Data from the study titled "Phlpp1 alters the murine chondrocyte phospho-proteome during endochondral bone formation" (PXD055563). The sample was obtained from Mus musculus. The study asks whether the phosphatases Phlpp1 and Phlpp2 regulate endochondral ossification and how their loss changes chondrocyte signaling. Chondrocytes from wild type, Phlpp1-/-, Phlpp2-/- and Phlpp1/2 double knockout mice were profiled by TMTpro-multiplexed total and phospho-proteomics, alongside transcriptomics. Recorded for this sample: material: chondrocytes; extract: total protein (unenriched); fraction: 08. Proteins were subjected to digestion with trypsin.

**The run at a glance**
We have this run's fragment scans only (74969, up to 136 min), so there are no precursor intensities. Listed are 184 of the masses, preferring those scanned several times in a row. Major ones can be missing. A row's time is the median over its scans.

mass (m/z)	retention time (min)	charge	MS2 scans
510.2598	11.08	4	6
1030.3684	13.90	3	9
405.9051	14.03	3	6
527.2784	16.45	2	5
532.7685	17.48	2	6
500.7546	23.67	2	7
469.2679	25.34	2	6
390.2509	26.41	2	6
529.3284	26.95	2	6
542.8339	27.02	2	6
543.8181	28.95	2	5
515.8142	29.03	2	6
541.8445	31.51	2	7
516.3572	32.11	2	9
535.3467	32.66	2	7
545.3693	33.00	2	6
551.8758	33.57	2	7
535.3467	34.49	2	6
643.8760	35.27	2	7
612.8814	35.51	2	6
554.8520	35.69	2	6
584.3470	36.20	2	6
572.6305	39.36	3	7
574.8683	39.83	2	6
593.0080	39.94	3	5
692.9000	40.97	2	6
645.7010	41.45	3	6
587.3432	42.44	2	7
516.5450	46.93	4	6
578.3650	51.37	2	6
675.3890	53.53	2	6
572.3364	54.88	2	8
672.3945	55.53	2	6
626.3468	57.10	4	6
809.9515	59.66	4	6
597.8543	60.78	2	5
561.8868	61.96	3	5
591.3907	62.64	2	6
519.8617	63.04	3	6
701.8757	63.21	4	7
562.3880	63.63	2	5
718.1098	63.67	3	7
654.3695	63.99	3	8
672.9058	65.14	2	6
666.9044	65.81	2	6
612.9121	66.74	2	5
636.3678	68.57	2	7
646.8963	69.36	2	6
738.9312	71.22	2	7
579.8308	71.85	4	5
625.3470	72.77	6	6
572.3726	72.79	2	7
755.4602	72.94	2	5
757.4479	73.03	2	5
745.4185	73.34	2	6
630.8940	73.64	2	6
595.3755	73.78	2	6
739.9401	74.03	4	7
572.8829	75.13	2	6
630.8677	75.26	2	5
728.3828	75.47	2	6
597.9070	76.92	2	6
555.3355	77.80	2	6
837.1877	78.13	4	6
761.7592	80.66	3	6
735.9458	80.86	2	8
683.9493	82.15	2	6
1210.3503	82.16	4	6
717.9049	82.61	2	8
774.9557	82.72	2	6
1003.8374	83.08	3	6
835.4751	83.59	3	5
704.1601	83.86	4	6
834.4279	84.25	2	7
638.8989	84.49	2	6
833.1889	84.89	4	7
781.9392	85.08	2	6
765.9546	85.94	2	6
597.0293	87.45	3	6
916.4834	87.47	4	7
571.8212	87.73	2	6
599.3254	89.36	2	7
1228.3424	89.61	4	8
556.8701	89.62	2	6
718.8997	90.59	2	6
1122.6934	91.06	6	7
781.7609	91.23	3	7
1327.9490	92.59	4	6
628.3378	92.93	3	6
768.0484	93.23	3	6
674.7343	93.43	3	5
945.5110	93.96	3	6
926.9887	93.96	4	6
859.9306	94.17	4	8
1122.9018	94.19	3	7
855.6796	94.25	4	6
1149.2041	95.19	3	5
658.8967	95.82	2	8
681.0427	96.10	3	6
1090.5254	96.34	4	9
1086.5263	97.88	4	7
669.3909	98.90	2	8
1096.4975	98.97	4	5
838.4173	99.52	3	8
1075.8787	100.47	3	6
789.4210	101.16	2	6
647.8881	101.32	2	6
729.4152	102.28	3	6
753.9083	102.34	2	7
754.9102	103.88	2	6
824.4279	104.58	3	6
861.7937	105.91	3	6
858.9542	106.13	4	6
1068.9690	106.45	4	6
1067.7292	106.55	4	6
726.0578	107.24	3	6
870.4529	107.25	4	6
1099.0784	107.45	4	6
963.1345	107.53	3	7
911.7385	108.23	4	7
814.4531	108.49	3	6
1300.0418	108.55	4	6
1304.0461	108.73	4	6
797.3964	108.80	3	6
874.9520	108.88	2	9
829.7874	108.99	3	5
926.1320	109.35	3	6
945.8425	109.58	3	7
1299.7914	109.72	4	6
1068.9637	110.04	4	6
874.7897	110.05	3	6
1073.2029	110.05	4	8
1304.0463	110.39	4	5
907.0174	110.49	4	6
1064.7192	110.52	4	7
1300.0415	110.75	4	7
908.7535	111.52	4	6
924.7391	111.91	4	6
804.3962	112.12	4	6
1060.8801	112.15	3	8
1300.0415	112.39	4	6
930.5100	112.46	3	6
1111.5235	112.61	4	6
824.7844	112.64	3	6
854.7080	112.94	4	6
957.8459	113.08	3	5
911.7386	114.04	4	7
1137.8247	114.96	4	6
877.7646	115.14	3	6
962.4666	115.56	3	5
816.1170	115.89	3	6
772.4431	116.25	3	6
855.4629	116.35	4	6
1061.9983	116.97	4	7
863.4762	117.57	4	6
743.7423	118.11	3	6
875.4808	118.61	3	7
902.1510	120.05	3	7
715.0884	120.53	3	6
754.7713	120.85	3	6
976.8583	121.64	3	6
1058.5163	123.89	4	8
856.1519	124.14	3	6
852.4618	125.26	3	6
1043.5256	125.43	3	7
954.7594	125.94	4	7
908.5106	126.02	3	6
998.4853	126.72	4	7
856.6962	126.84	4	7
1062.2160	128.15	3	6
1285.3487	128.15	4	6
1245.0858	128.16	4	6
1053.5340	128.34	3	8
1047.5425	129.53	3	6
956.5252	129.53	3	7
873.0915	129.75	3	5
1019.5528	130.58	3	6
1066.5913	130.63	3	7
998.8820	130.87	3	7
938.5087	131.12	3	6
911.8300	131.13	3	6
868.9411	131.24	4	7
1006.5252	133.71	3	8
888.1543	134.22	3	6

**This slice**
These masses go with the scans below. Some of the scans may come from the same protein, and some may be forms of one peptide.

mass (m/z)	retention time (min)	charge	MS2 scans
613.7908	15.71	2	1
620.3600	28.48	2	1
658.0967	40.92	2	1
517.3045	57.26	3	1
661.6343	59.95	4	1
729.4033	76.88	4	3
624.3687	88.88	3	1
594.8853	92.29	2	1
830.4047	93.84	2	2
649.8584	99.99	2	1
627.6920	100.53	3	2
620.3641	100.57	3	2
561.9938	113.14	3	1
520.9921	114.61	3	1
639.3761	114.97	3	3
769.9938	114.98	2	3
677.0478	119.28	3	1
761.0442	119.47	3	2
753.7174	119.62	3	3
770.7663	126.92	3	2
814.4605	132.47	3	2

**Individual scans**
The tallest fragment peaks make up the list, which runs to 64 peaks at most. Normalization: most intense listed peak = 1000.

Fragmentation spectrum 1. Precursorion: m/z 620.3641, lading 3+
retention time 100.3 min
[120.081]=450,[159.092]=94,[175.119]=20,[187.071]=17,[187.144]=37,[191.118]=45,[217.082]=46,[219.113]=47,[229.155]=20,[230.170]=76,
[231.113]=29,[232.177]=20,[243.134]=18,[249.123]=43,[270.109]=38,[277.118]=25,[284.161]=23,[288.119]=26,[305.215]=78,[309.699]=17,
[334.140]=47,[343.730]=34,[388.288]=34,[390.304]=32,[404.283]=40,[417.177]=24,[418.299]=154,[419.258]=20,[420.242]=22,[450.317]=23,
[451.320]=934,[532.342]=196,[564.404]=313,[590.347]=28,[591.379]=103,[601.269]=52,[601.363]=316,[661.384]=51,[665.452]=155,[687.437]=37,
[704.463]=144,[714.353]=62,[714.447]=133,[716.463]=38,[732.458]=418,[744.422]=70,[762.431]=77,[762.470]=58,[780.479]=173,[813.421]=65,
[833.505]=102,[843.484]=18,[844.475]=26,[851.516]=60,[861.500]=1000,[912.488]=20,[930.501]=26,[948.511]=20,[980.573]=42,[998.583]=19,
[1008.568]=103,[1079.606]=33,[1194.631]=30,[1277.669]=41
Best match: [TMTpro]-LNSIEFADTIK[TMTpro]
Certainty: very high
Protein: Transferrin receptor protein 1 (Tfrc, Q62351)
Peaks accounted for: 120.081 -> immonium F, 187.071 -> int. AD, 191.118 -> int. FA-CO, 217.082 -> int. DT, 219.113 -> int. FA, 243.134 -> int. IE, 249.123 -> int. EF-CO, 270.109 -> int. ADT-H2O, 277.118 -> int. EF, 288.119 -> int. ADT, 305.215 -> intact tag, 334.140 -> int. FAD, 390.304 -> a1, 418.299 -> b1, 451.320 -> y1, 532.342 -> b2, 564.404 -> y2, 591.379 -> a3, 601.363 -> b3-H2O, 665.452 -> y3, 704.463 -> a4, 714.447 -> b4-H2O, 732.458 -> b4, 762.470 -> y4-H2O, 780.479 -> y4, 833.505 -> y5-H2O, 843.484 -> b5-H2O, 844.475 -> b5-NH3, 851.516 -> y5, 861.500 -> b5, 980.573 -> y6-H2O, 998.583 -> y6, 1008.568 -> b6, 1079.606 -> b7, 1194.631 -> b8, 1277.669 -> b9-H2O

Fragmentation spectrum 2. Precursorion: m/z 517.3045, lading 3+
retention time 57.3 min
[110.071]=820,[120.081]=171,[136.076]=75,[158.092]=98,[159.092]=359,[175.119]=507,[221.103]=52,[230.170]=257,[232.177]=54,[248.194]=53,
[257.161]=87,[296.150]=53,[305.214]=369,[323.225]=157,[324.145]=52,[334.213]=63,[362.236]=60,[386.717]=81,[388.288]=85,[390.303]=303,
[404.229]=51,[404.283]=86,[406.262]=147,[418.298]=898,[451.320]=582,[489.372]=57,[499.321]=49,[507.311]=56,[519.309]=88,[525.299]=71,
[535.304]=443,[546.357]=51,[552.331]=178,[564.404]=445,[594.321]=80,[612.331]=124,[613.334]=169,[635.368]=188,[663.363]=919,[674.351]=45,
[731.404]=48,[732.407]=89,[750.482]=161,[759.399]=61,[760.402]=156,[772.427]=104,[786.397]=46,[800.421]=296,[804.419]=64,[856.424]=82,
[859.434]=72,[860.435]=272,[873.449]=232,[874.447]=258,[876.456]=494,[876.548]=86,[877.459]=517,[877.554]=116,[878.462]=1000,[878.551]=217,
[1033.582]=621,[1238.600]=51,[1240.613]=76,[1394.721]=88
Best match: [TMTpro]-TEQHWLK[TMTpro]
Certainty: high
Protein: Kelch domain-containing protein 4 (Klhdc4, Q921I2)
Peaks accounted for: 110.071 -> immonium H, 159.092 -> immonium W, 305.214 -> intact tag, 406.262 -> b1, 451.320 -> y1, 507.311 -> a2, 535.304 -> b2, 564.404 -> y2, 635.368 -> a3, 663.363 -> b3, 750.482 -> y3, 772.427 -> a4, 800.421 -> b4

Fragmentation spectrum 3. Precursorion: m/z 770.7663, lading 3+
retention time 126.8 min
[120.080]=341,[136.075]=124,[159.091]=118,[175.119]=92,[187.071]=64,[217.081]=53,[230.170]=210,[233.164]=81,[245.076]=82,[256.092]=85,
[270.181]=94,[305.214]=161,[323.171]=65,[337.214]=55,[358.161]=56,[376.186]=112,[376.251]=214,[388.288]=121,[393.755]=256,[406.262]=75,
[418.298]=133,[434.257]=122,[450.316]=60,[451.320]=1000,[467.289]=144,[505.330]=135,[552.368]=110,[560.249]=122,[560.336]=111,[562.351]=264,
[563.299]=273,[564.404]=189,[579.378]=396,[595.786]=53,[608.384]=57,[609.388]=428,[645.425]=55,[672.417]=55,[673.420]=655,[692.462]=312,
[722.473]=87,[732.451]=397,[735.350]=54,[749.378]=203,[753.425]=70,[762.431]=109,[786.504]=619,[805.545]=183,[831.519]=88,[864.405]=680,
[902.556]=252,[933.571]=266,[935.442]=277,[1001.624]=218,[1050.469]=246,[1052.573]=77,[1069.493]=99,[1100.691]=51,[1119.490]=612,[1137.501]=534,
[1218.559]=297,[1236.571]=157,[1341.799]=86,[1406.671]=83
Best match: [TMTpro]-EEWDADSVLGVLLQK[TMTpro]
Certainty: very high
Protein: Dual specificity protein phosphatase (Dusp9, Q7TNL7)
Peaks accounted for: 159.091 -> immonium W, 187.071 -> int. DA, 270.181 -> int. VLG, 305.214 -> intact tag, 406.262 -> a1, 434.257 -> b1, 451.320 -> y1, 562.351 -> y2-NH3, 563.299 -> b2, 579.378 -> y2, 692.462 -> y3, 749.378 -> b3, 805.545 -> y4, 864.405 -> b4, 935.442 -> b5, 1050.469 -> b6, 1119.490 -> b7-H2O, 1137.501 -> b7, 1218.559 -> b8-H2O, 1236.571 -> b8, 1406.671 -> b10
Probably co-isolated: [TMTpro]-APSIIFIDELDAIGTK[TMTpro] (3+), giving 552.368 -> y2, 560.336 -> b3, 609.388 -> y3, 673.420 -> b4, 722.473 -> y4, 786.504 -> b5, 933.571 -> b6

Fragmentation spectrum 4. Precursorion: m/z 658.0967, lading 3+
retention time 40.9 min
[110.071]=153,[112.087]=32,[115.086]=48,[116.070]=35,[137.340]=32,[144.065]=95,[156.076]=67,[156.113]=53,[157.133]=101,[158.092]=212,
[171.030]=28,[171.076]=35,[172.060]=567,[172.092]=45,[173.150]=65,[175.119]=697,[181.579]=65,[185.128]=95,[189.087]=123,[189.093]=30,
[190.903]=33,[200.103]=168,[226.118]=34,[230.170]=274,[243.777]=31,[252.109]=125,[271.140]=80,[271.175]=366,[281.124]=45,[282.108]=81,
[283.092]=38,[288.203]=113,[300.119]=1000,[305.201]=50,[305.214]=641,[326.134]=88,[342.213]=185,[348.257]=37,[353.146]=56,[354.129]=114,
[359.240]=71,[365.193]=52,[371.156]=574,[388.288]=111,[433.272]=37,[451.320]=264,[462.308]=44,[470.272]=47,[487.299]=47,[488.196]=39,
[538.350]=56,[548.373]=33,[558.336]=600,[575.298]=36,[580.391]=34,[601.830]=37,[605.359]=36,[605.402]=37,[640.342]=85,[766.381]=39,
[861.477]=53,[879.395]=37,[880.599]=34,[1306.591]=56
Best match: none found

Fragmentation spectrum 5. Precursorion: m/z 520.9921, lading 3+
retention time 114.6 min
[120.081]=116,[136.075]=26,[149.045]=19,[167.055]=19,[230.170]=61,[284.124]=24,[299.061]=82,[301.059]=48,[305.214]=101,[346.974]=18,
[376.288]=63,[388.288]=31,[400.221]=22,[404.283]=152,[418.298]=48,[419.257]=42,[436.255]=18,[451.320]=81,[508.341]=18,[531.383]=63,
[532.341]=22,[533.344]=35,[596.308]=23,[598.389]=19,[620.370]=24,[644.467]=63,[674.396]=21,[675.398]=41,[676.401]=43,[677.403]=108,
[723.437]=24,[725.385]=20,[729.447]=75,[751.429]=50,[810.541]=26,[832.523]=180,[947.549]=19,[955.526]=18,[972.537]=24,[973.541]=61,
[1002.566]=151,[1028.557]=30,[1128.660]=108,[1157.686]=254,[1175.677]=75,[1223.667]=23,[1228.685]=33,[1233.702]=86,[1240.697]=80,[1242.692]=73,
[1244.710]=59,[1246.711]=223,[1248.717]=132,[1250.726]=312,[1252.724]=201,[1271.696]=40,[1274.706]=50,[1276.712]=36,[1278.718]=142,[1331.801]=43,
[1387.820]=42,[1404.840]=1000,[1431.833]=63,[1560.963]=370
Best match: [TMTpro]-VPLDVIFK[TMTpro] with a sodium ion in place of a proton (+21.982 Da); the site is not settled
Certainty: low
Protein: Lysosome-associated membrane glycoprotein 2 (Lamp2, P17047), if the peptide is right
Peaks accounted for: 120.081 -> immonium F, 305.214 -> intact tag, 376.288 -> a1, 404.283 -> b1, 451.320 -> y1, 598.389 -> y2, 723.437 -> a4, 751.429 -> b4, 810.541 -> y4, 947.549 -> y5, 1157.686 -> y7, 1560.963 -> p

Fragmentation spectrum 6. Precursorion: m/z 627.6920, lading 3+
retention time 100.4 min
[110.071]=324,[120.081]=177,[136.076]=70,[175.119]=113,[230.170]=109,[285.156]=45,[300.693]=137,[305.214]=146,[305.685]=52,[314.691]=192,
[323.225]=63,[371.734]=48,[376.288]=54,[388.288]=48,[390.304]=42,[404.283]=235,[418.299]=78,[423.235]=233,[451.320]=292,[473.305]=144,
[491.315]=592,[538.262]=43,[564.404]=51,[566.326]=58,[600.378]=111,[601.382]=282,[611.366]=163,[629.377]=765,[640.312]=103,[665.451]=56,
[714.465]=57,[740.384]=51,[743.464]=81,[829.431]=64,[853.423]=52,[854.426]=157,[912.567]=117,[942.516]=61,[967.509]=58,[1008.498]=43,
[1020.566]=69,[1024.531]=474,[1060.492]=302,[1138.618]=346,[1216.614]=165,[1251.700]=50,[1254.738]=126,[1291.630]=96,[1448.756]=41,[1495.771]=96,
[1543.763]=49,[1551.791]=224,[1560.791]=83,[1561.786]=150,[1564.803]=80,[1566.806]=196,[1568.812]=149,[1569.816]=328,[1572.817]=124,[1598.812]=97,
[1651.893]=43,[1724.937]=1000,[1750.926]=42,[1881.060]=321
Best match: [TMTpro]-LNSIEFADTIK[TMTpro] with a sodium ion in place of a proton (+21.982 Da); the site is not settled
Certainty: very low
Protein: Transferrin receptor protein 1 (Tfrc, Q62351), if the peptide is right
Peaks accounted for: 120.081 -> immonium F, 305.214 -> intact tag, 390.304 -> a1, 418.299 -> b1, 451.320 -> y1, 564.404 -> y2, 665.451 -> y3, 1216.614 -> b8, 1881.060 -> p

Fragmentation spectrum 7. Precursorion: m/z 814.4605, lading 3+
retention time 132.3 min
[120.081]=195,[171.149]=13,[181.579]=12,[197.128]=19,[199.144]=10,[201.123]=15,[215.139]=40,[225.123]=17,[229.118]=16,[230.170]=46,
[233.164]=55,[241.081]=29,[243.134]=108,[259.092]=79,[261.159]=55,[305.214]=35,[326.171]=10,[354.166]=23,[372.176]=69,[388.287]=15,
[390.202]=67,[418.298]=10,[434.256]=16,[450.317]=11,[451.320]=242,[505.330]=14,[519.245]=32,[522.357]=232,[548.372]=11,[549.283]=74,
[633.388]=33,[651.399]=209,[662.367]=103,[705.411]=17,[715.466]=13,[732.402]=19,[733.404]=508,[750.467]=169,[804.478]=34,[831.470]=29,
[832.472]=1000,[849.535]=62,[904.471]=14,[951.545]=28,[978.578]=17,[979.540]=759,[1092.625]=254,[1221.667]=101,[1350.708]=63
Best match: [TMTpro]-EDLAVFIEELEVVEAK[TMTpro]
Certainty: very high
Protein: DNA topoisomerase 2-alpha (Top2a, Q01320)
Peaks accounted for: 120.081 -> immonium F, 171.149 -> int. VV-CO, 199.144 -> int. VV, 201.123 -> int. DL-CO, 215.139 -> int. IE-CO, 225.123 -> int. IE-H2O, 229.118 -> int. DL, 233.164 -> int. FI-CO, 241.081 -> int. EE-H2O, 243.134 -> int. IE, 259.092 -> int. EE, 261.159 -> int. FI, 305.214 -> intact tag, 354.166 -> int. IEE-H2O, 372.176 -> int. IEE, 390.202 -> int. FIE, 434.256 -> b1, 451.320 -> y1, 505.330 -> y2-NH3, 519.245 -> int. FIEE, 522.357 -> y2, 549.283 -> b2, 633.388 -> y3-H2O, 651.399 -> y3, 662.367 -> b3, 705.411 -> a4, 733.404 -> b4, 750.467 -> y4, 804.478 -> a5, 832.472 -> b5, 849.535 -> y5, 951.545 -> a6, 978.578 -> y6, 979.540 -> b6, 1092.625 -> b7, 1221.667 -> b8, 1350.708 -> b9

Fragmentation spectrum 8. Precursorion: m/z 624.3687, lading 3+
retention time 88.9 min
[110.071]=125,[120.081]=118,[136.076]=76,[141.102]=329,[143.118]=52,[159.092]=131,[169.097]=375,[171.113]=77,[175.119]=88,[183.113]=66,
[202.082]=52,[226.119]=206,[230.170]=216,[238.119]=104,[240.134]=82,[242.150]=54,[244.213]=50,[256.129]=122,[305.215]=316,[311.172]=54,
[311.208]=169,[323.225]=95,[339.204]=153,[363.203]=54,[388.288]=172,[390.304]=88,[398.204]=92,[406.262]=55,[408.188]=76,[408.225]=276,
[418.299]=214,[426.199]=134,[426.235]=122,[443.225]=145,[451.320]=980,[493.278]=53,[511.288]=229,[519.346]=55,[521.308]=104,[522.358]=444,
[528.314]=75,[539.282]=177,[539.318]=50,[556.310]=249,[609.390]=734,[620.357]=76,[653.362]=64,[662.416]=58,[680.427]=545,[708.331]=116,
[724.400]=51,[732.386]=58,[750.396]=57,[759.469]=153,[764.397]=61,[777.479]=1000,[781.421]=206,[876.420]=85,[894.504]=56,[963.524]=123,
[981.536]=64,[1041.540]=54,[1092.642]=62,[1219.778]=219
Best match: LGASNLPAGISLPASAK[TMTpro]
Certainty: very high
Protein: Amino acid transporter heavy chain SLC3A2 (Slc3a2, P10852)
Peaks accounted for: 141.102 -> int. PA-CO, 143.118 -> a2, 169.097 -> int. PA, 171.113 -> b2, 202.082 -> int. SN, 226.119 -> int. PAG, 238.119 -> int. PAS-H2O, 242.150 -> b3, 256.129 -> int. PAS, 305.215 -> intact tag, 311.172 -> b4-H2O, 339.204 -> int. LPAG, 426.199 -> b5-NH3, 426.235 -> int. PAGIS, 443.225 -> b5, 451.320 -> y1, 522.358 -> y2, 528.314 -> a6, 539.282 -> b6-NH3, 539.318 -> int. PAGISL, 556.310 -> b6, 609.390 -> y3, 653.362 -> b7, 662.416 -> y4-H2O, 680.427 -> y4, 724.400 -> b8, 759.469 -> y5-H2O, 764.397 -> b9-NH3, 777.479 -> y5, 781.421 -> b9, 894.504 -> b10, 963.524 -> b11-H2O, 981.536 -> b11

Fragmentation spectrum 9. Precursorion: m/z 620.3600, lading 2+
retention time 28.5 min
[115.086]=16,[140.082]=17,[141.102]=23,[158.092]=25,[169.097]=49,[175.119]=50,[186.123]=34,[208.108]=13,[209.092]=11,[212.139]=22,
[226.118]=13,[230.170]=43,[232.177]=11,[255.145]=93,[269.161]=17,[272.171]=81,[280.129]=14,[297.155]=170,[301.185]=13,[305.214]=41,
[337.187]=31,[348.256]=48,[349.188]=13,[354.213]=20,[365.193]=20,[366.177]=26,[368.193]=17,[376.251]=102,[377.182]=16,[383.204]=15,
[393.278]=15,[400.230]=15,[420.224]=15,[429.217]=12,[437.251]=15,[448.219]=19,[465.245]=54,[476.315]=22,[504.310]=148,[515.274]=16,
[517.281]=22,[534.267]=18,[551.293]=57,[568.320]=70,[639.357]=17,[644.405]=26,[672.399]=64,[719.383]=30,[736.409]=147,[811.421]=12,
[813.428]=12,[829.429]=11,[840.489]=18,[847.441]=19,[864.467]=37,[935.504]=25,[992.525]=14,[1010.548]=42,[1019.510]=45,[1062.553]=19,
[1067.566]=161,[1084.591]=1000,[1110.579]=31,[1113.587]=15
Best match: [TMTpro]-AQPAPAQPR
Certainty: very high
Protein: Egl nine homolog 1 (Egln1, Q91YE3)
Peaks accounted for: 158.092 -> y1-NH3, 175.119 -> y1, 255.145 -> y2-NH3, 272.171 -> y2, 297.155 -> int. QPA, 305.214 -> intact tag, 337.187 -> int. PAPA, 348.256 -> a1, 368.193 -> int. APAQ, 376.251 -> b1, 383.204 -> y3-NH3, 400.230 -> y3, 465.245 -> int. PAPAQ, 476.315 -> a2, 504.310 -> b2, 551.293 -> y5-NH3, 568.320 -> y5, 639.357 -> y6, 644.405 -> a4, 672.399 -> b4, 719.383 -> y7-NH3, 736.409 -> y7, 840.489 -> b6, 847.441 -> y8-NH3, 864.467 -> y8

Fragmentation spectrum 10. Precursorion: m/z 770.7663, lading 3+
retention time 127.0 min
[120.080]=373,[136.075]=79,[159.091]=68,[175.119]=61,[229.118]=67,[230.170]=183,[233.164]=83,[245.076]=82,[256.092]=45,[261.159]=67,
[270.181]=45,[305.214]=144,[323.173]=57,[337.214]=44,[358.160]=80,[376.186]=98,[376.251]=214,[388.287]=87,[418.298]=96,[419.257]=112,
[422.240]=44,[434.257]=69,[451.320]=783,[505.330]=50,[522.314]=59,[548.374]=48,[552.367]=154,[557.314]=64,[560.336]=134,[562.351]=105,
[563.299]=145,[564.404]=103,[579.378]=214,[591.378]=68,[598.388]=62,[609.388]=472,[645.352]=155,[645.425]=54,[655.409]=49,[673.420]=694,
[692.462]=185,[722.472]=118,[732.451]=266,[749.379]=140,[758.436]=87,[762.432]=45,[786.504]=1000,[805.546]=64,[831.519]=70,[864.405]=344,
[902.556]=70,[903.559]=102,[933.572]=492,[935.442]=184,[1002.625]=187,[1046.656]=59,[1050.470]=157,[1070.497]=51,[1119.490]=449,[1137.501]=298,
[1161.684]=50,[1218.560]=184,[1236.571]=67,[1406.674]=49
The same precursor as scan 3 and at about the same time. Shared peaks include scan 3's b6, b7, b8, b10, y1, y2, y3 and y4.
Best match: [TMTpro]-EEWDADSVLGVLLQK[TMTpro]
Certainty: very high
Protein: Dual specificity protein phosphatase (Dusp9, Q7TNL7)
Peaks accounted for: 159.091 -> immonium W, 270.181 -> int. VLG, 305.214 -> intact tag, 434.257 -> b1, 451.320 -> y1, 562.351 -> y2-NH3, 563.299 -> b2, 579.378 -> y2, 692.462 -> y3, 749.379 -> b3, 805.546 -> y4, 864.405 -> b4, 935.442 -> b5, 1050.470 -> b6, 1119.490 -> b7-H2O, 1137.501 -> b7, 1218.560 -> b8-H2O, 1236.571 -> b8, 1406.674 -> b10
Probably co-isolated: [TMTpro]-APSIIFIDELDAIGTK[TMTpro] (3+), giving 552.367 -> y2, 560.336 -> b3, 609.388 -> y3, 673.420 -> b4, 722.472 -> y4, 786.504 -> b5, 933.572 -> b6, 1046.656 -> b7, 1161.684 -> b8

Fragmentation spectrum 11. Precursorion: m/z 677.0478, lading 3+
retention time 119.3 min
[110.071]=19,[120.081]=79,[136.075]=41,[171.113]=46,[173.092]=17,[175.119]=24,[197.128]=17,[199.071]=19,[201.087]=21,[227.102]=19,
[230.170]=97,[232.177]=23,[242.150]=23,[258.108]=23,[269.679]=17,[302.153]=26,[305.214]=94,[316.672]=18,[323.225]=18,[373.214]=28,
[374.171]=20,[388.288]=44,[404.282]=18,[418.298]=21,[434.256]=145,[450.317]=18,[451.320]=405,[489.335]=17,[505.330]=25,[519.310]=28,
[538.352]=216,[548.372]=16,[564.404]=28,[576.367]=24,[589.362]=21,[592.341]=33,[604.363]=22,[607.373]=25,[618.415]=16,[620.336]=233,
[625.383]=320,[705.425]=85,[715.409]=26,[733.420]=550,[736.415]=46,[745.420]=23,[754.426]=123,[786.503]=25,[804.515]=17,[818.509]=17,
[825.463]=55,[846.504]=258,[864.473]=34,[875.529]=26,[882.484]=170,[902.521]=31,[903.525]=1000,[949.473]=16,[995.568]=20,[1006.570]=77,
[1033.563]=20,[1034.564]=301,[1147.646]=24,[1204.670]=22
Best match: [TMTpro]-EWLLGMLGAESSK[TMTpro]
Certainty: very high
Protein: DNA topoisomerase 2-alpha (Top2a, Q01320)
Peaks accounted for: 171.113 -> int. LG, 173.092 -> int. AE-CO, 201.087 -> int. AE, 242.150 -> int. LGA, 258.108 -> int. GAE, 269.679 -> y2++, 302.153 -> int. LGM, 305.214 -> intact tag, 434.256 -> b1, 451.320 -> y1, 538.352 -> y2, 592.341 -> a2, 607.373 -> y3-H2O, 620.336 -> b2, 625.383 -> y3, 705.425 -> a3, 715.409 -> b3-H2O, 733.420 -> b3, 736.415 -> y4-H2O, 754.426 -> y4, 818.509 -> a4, 825.463 -> y5, 846.504 -> b4, 864.473 -> y6-H2O, 875.529 -> a5, 882.484 -> y6, 903.525 -> b5, 995.568 -> y7, 1006.570 -> a6, 1034.564 -> b6, 1147.646 -> b7, 1204.670 -> b8

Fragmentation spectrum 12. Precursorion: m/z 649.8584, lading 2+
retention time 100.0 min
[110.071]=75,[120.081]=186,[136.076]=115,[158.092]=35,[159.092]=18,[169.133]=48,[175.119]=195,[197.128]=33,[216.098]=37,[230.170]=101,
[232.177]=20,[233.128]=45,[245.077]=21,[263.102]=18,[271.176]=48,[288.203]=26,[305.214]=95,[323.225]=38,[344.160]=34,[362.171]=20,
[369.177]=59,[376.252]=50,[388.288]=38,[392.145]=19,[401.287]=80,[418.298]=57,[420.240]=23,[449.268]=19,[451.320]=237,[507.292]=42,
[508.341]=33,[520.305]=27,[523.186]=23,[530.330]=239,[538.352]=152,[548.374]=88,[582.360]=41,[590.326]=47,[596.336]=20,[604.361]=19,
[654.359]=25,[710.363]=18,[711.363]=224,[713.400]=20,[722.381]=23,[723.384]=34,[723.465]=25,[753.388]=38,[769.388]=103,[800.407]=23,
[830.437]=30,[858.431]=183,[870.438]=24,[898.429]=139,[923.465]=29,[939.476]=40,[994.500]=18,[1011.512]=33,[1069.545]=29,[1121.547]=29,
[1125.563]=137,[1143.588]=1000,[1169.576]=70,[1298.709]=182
Best match: [TMTpro]-AMFDEILR
Certainty: very high
Protein: HCLS1-binding protein 3 (Hs1bp3, Q3TC93)
Peaks accounted for: 120.081 -> immonium F, 158.092 -> y1-NH3, 175.119 -> y1, 271.176 -> y2-NH3, 288.203 -> y2, 305.214 -> intact tag, 376.252 -> b1, 392.145 -> int. FDE, 401.287 -> y3, 507.292 -> b2, 523.186 -> int. MFDE, 530.330 -> y4, 654.359 -> b3, 769.388 -> b4, 870.438 -> a5, 898.429 -> b5, 923.465 -> y7, 1011.512 -> b6, 1298.709 -> p

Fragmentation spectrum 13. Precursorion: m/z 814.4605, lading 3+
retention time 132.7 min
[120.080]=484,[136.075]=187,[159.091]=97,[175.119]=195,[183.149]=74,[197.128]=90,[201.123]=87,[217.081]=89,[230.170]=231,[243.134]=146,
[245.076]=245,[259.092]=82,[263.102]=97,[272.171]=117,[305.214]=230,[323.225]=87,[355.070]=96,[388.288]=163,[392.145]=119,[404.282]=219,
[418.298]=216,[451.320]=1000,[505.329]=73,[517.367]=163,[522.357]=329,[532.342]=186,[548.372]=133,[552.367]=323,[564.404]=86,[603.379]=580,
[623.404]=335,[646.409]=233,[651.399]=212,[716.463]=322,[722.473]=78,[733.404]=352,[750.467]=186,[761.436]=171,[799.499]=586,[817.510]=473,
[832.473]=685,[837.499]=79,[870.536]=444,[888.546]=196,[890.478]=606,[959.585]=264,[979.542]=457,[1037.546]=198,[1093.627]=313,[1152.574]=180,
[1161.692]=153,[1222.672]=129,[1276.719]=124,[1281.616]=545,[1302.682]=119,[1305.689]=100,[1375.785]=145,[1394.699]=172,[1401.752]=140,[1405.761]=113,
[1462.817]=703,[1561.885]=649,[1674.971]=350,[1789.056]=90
The same precursor as scan 7 and at about the same time. Shared peaks include that scan's b4, b5, b6, y1, y2, y3 and y4.
Best match: [TMTpro]-EDLAVFIEELEVVEAK[TMTpro]
Certainty: high
Protein: DNA topoisomerase 2-alpha (Top2a, Q01320)
Peaks accounted for: 120.080 -> immonium F, 305.214 -> intact tag, 451.320 -> y1, 505.329 -> y2-NH3, 522.357 -> y2, 651.399 -> y3, 733.404 -> b4, 750.467 -> y4, 832.473 -> b5, 979.542 -> b6

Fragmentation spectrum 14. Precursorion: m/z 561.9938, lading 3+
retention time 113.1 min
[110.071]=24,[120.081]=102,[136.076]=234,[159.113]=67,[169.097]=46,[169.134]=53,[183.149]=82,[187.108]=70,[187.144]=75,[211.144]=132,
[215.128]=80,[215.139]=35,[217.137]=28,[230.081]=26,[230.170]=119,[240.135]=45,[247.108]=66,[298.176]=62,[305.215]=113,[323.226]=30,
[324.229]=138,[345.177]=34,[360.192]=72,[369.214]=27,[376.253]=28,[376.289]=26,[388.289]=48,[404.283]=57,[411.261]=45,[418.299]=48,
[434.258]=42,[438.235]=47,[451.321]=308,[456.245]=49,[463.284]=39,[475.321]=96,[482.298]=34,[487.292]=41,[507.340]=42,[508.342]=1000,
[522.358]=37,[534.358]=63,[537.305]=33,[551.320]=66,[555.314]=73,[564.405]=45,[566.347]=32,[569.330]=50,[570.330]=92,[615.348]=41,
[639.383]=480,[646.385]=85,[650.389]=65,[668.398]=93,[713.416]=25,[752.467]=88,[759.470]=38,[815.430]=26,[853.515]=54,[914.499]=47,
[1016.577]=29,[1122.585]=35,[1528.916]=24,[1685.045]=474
Best match: VSASPLLYTLMGK[TMTpro]
Certainty: very high
Protein: Transferrin receptor protein 1 (Tfrc, Q62351)
Peaks accounted for: 136.076 -> immonium Y, 159.113 -> a2, 169.097 -> b2-H2O, 183.149 -> int. PL-CO, 187.108 -> b2, 187.144 -> int. TL-CO, 211.144 -> int. PL, 215.139 -> int. TL, 240.135 -> b3-H2O, 298.176 -> int. SPL, 305.215 -> intact tag, 324.229 -> int. PLL, 345.177 -> b4, 369.214 -> int. ASPL, 411.261 -> int. SPLL, 451.321 -> y1, 487.292 -> int. PLLY, 508.342 -> y2, 537.305 -> b6-H2O, 555.314 -> b6, 639.383 -> y3, 650.389 -> b7-H2O, 668.398 -> b7, 752.467 -> y4, 853.515 -> y5, 914.499 -> b9-H2O, 1016.577 -> y6

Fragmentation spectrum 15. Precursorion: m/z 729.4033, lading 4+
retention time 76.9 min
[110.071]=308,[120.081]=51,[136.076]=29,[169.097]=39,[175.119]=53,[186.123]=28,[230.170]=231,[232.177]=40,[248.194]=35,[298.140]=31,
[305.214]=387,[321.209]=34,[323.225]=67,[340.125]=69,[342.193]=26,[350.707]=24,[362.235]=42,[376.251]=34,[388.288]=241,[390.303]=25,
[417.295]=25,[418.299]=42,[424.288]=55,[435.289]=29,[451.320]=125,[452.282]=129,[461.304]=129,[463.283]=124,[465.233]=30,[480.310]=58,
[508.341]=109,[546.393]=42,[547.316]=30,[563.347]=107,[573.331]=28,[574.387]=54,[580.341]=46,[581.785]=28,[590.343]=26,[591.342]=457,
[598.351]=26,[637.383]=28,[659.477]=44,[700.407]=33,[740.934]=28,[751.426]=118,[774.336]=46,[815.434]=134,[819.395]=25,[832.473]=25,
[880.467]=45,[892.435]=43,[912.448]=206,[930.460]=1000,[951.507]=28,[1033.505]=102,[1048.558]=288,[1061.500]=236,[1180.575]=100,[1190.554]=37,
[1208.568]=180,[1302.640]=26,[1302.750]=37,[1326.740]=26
Best match: [TMTpro]-GTQHSDMFLLK[TMTpro]PAEGGEGK[TMTpro]
Certainty: very high
Protein: Kelch domain-containing protein 4 (Klhdc4, Q921I2)
Peaks accounted for: 110.071 -> immonium H, 120.081 -> immonium F, 169.097 -> int. PA, 298.140 -> int. PAE, 305.214 -> intact tag, 340.125 -> int. HSD, 362.235 -> b1, 435.289 -> a2, 451.320 -> y1, 463.283 -> b2, 508.341 -> y2, 546.393 -> int. LK[TMTpro], 563.347 -> a3, 573.331 -> b3-H2O, 591.342 -> b3, 637.383 -> y3, 659.477 -> int. LLK[TMTpro], 740.934 -> y9++, 751.426 -> y5, 815.434 -> b5, 880.467 -> y6, 912.448 -> b6-H2O, 930.460 -> b6, 951.507 -> y7, 1033.505 -> a7, 1048.558 -> y8, 1061.500 -> b7, 1180.575 -> a8, 1190.554 -> b8-H2O, 1208.568 -> b8

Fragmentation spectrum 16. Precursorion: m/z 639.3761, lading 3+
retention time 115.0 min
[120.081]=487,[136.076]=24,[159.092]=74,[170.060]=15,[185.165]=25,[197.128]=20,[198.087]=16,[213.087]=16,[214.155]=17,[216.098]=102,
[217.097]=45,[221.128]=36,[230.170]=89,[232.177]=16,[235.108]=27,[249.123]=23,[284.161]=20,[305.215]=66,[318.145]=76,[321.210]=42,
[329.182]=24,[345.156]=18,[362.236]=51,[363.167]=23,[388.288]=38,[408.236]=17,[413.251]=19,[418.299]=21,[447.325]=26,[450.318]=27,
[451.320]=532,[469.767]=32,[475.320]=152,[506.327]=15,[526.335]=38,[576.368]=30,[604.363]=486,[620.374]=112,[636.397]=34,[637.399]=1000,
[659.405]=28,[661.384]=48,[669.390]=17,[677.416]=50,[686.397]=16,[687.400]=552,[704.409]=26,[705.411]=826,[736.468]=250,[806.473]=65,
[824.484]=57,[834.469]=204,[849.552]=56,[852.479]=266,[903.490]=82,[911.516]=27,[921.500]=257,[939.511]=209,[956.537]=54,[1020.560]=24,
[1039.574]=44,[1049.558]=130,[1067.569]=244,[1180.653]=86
Best match: [TMTpro]-GLETFSQLVWK[TMTpro]
Certainty: very high
Protein: Beta-hexosaminidase subunit alpha (Hexa, P29416)
Peaks accounted for: 120.081 -> immonium F, 159.092 -> immonium W, 198.087 -> int. SQ-H2O, 216.098 -> int. SQ, 217.097 -> int. FS-H2O, 221.128 -> int. TF-CO, 235.108 -> int. FS, 249.123 -> int. TF, 305.215 -> intact tag, 329.182 -> int. SQL, 345.156 -> int. FSQ-H2O, 362.236 -> b1, 363.167 -> int. FSQ, 447.325 -> a2, 451.320 -> y1, 475.320 -> b2, 576.368 -> a3, 604.363 -> b3, 620.374 -> y2-NH3, 637.399 -> y2, 677.416 -> a4, 687.400 -> b4-H2O, 705.411 -> b4, 736.468 -> y3, 824.484 -> a5, 834.469 -> b5-H2O, 849.552 -> y4, 852.479 -> b5, 911.516 -> a6, 921.500 -> b6-H2O, 939.511 -> b6, 1039.574 -> a7, 1049.558 -> b7-H2O, 1067.569 -> b7, 1180.653 -> b8

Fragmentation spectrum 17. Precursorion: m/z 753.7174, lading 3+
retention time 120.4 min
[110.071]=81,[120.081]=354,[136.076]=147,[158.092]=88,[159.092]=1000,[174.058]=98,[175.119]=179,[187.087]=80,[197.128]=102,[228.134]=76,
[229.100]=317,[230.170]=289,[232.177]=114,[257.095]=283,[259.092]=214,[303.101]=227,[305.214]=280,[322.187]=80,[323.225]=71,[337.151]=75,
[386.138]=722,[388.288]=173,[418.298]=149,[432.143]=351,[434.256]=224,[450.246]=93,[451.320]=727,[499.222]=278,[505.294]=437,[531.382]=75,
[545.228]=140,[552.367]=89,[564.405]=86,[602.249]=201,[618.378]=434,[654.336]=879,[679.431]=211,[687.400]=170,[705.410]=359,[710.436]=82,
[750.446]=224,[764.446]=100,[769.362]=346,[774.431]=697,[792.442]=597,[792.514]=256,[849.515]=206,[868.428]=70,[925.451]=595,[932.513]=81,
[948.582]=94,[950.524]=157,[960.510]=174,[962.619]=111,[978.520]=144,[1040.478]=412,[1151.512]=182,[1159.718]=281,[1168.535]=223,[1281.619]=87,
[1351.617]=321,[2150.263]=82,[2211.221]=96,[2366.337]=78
Best match: [TMTpro]-EALSSWLQDGVDGFQFR
Certainty: very high
Protein: Amino acid transporter heavy chain SLC3A2 (Slc3a2, P10852)
Peaks accounted for: 120.081 -> immonium F, 158.092 -> y1-NH3, 159.092 -> immonium W, 175.119 -> y1, 305.214 -> intact tag, 322.187 -> y2, 434.256 -> b1, 450.246 -> y3, 505.294 -> b2, 618.378 -> b3, 654.336 -> y5, 687.400 -> b4-H2O, 705.410 -> b4, 764.446 -> a5, 769.362 -> y6, 774.431 -> b5-H2O, 792.442 -> b5, 868.428 -> y7, 925.451 -> y8, 950.524 -> a6, 960.510 -> b6-H2O, 978.520 -> b6, 1040.478 -> y9, 1151.512 -> y10-NH3, 1168.535 -> y10, 1281.619 -> y11

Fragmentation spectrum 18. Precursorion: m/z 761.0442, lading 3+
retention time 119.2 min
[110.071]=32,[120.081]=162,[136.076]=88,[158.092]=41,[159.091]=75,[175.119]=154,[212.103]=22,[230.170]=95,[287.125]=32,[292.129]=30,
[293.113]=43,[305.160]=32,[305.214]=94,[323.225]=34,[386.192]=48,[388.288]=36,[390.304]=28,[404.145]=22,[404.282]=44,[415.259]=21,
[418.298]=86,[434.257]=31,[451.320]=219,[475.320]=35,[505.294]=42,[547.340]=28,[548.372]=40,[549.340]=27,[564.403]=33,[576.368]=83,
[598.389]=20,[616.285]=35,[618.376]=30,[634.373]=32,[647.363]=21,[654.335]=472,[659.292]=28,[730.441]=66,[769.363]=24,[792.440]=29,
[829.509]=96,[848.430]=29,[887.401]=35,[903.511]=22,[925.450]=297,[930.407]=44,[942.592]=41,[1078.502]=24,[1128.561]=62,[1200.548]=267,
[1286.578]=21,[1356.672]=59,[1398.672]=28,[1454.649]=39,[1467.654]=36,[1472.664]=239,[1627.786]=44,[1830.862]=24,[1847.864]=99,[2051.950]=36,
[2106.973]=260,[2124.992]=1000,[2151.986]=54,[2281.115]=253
Relative to scan 17, the neutral mass is about 21.98 Da heavier. Shared peaks include that scan's b1, b2, b3, b5, y1, y5, y6 and y8.
Best match: [TMTpro]-EALSSWLQDGVDGFQFR with a sodium ion in place of a proton (+21.982 Da) (unlocalised)
Certainty: high
Protein: Amino acid transporter heavy chain SLC3A2 (Slc3a2, P10852)
Peaks accounted for: 120.081 -> immonium F, 158.092 -> y1-NH3, 159.091 -> immonium W, 175.119 -> y1, 305.160 -> y2-NH3, 305.214 -> intact tag, 434.257 -> b1, 505.294 -> b2, 618.376 -> b3, 654.335 -> y5, 769.363 -> y6, 792.440 -> b5, 925.450 -> y8, 1286.578 -> y11-NH3, 1356.672 -> b9, 1472.664 -> y12-NH3, 1627.786 -> b12, 1847.864 -> y16, 2281.115 -> p

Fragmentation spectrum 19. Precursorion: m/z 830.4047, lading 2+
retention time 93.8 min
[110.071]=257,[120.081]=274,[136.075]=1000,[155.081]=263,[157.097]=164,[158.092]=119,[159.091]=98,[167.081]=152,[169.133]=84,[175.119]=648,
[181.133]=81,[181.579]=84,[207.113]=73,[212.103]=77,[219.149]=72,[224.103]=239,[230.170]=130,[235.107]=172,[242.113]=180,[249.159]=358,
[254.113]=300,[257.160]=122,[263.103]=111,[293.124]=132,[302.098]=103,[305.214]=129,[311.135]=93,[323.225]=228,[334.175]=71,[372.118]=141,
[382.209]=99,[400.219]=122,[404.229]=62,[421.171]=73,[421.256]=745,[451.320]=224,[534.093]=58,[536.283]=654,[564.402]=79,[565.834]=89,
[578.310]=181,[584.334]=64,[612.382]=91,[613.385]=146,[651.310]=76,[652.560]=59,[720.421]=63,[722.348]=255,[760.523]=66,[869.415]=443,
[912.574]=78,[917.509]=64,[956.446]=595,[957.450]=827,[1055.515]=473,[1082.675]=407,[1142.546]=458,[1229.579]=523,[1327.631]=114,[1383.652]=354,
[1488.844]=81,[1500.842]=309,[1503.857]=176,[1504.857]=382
Best match: no peptide assigned

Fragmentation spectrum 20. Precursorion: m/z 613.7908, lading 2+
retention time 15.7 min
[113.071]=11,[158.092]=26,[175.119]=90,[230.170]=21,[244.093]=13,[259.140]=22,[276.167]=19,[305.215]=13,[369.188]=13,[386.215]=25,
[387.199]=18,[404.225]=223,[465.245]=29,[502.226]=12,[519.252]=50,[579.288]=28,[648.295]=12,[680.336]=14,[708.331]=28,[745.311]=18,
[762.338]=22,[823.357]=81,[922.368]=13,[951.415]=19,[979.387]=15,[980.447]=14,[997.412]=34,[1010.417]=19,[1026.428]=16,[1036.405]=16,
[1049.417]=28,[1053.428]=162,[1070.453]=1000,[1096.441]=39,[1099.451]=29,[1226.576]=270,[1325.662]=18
Best match: [TMTpro]-C[Carbamidomethyl]NEDQTR
Certainty: very high
Protein: DNA-directed RNA polymerase II subunit RPB3 (Polr2c, P97760)
Peaks accounted for: 158.092 -> y1-NH3, 175.119 -> y1, 259.140 -> y2-NH3, 276.167 -> y2, 305.215 -> intact tag, 386.215 -> y3-H2O, 387.199 -> y3-NH3, 404.225 -> y3, 465.245 -> b1, 502.226 -> y4-NH3, 519.252 -> y4, 579.288 -> b2, 648.295 -> y5, 680.336 -> a3, 708.331 -> b3, 745.311 -> y6-NH3, 762.338 -> y6, 823.357 -> b4, 951.415 -> b5, 1226.576 -> p

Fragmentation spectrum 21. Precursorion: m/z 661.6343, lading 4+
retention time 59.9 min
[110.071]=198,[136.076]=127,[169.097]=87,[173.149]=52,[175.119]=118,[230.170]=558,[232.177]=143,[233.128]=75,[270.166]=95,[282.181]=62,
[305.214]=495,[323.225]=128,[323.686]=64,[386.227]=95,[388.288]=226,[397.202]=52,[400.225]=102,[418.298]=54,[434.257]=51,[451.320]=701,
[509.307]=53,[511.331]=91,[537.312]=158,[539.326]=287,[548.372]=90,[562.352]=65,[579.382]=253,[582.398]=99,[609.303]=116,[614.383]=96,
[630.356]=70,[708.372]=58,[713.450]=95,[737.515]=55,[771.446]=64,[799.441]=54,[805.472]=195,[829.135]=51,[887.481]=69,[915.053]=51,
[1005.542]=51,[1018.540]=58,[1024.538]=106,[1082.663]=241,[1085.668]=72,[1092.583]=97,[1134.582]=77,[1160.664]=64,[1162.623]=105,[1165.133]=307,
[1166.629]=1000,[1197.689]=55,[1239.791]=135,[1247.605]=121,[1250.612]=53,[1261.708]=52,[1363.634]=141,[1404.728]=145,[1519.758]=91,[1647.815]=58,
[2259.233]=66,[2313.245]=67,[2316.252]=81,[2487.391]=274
Best match: [TMTpro]-K[TMTpro]YMEEN[Deamidated]DQLK[TMTpro]K[TMTpro]
Certainty: very high
Protein: B-cell receptor-associated protein 31 (Bcap31, Q61335)
Peaks accounted for: 136.076 -> immonium Y, 305.214 -> intact tag, 451.320 -> y1, 737.515 -> b1, 1160.664 -> b4, 1239.791 -> y5, 1404.728 -> b6, 1519.758 -> b7, 1647.815 -> b8

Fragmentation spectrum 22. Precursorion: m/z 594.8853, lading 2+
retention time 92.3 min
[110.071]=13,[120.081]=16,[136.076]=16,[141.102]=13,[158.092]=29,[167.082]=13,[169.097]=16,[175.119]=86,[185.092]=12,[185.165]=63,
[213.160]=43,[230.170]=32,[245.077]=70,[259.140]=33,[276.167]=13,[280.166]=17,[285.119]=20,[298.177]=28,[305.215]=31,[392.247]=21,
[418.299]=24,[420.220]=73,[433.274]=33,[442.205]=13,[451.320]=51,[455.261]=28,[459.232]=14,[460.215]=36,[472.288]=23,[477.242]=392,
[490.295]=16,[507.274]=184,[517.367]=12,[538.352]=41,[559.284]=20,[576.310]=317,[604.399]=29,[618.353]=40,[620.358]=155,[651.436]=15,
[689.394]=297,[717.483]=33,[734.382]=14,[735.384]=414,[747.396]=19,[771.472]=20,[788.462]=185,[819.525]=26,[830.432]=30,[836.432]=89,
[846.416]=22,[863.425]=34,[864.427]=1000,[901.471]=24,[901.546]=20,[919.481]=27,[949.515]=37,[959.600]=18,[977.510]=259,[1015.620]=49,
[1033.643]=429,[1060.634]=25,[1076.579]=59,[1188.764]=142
Best match: [TMTpro]-LVSLPLSR
Certainty: high
Protein: Chromatin accessibility complex protein 1 (Chrac1, Q9JKP8)
Peaks accounted for: 158.092 -> y1-NH3, 175.119 -> y1, 305.215 -> intact tag, 418.299 -> b1, 455.261 -> y4-NH3, 472.288 -> y4, 517.367 -> b2, 604.399 -> b3, 717.483 -> b4, 771.472 -> y7, 1188.764 -> p

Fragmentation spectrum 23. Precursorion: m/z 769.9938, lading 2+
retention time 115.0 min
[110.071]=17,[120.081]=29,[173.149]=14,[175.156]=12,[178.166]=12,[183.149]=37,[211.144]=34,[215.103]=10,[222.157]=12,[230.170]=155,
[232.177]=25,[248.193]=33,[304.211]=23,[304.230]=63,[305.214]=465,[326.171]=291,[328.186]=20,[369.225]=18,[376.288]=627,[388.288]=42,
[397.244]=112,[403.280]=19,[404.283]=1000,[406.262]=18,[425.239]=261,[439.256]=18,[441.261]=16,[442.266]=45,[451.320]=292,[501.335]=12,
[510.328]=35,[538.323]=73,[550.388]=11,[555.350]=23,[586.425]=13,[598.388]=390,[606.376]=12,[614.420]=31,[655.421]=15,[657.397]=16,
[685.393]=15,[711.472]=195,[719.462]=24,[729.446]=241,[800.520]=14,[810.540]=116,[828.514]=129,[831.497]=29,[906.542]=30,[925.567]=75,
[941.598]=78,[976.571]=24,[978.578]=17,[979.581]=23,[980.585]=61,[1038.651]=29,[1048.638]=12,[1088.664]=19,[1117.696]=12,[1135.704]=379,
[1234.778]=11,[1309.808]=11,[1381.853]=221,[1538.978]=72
Best match: [TMTpro]-VPLDVIFK[TMTpro]
Certainty: very high
Protein: Lysosome-associated membrane glycoprotein 2 (Lamp2, P17047)
Peaks accounted for: 120.081 -> immonium F, 183.149 -> int. PL-CO, 211.144 -> int. PL, 215.103 -> int. DV, 305.214 -> intact tag, 326.171 -> int. PLD, 328.186 -> int. LDV, 376.288 -> a1, 404.283 -> b1, 425.239 -> int. PLDV, 451.320 -> y1, 501.335 -> b2, 538.323 -> int. PLDVI, 586.425 -> a3, 598.388 -> y2, 614.420 -> b3, 685.393 -> int. PLDVIF, 711.472 -> y3, 729.446 -> b4, 800.520 -> a5, 810.540 -> y4, 828.514 -> b5, 925.567 -> y5, 941.598 -> b6, 1038.651 -> y6, 1088.664 -> b7, 1117.696 -> y7-H2O, 1135.704 -> y7, 1538.978 -> p

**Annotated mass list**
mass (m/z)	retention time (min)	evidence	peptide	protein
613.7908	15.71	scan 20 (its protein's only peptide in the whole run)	[TMTpro]-C[Carbamidomethyl]NEDQTR	Polr2c (rests on one peptide)
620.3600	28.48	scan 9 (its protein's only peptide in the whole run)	[TMTpro]-AQPAPAQPR	Egln1 (rests on one peptide)
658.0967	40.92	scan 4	no label	-
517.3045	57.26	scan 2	[TMTpro]-TEQHWLK[TMTpro]	Klhdc4
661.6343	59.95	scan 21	[TMTpro]-K[TMTpro]YMEEN[Deamidated]DQLK[TMTpro]K[TMTpro]	Bcap31
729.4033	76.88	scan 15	[TMTpro]-GTQHSDMFLLK[TMTpro]PAEGGEGK[TMTpro]	Klhdc4
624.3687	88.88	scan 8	LGASNLPAGISLPASAK[TMTpro]	Slc3a2
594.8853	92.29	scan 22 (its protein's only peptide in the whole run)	[TMTpro]-LVSLPLSR	Chrac1 (rests on one peptide)
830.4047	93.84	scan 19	no label	-
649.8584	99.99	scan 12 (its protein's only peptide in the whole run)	[TMTpro]-AMFDEILR	Hs1bp3 (rests on one peptide)
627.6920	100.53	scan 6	[TMTpro]-LNSIEFADTIK[TMTpro] plus a sodium ion in place of a proton (+21.982 Da), site not determined (only a guess)	Tfrc, if the peptide is right
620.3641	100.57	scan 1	[TMTpro]-LNSIEFADTIK[TMTpro]	Tfrc
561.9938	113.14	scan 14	VSASPLLYTLMGK[TMTpro]	Tfrc
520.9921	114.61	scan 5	[TMTpro]-VPLDVIFK[TMTpro] + a sodium ion in place of a proton (+21.982 Da) (site open) (only a guess)	Lamp2, if the peptide is right
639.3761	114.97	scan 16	[TMTpro]-GLETFSQLVWK[TMTpro]	Hexa
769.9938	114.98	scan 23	[TMTpro]-VPLDVIFK[TMTpro]	Lamp2
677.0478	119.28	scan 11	[TMTpro]-EWLLGMLGAESSK[TMTpro]	Top2a
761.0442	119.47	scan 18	[TMTpro]-EALSSWLQDGVDGFQFR with a sodium ion in place of a proton (+21.982 Da); the site is not settled	Slc3a2
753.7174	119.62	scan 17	[TMTpro]-EALSSWLQDGVDGFQFR	Slc3a2
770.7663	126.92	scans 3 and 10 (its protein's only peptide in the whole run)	[TMTpro]-EEWDADSVLGVLLQK[TMTpro]	Dusp9 (rests on one peptide)
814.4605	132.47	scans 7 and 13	[TMTpro]-EDLAVFIEELEVVEAK[TMTpro]	Top2a

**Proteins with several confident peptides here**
- Scans 1 and 14: 2 peptides of Transferrin receptor protein 1 (Tfrc, Q62351). These scans cover residues 137-147 and 499-511 of its 763 residues. Scan 6 may belong here too.
- Scans 2 and 15: 2 peptides of Kelch domain-containing protein 4 (Klhdc4, Q921I2). These scans cover residues 262-280 and 539-545 of its 584 residues.
- Scans 7, 11 and 13: 2 peptides of DNA topoisomerase 2-alpha (Top2a, Q01320). These scans cover residues 1034-1046 and 1166-1181 of its 1528 residues.
- Scans 8, 17 and 18: 2 peptides of Amino acid transporter heavy chain SLC3A2 (Slc3a2, P10852). These scans cover residues 226-242 and 471-487 of its 526 residues.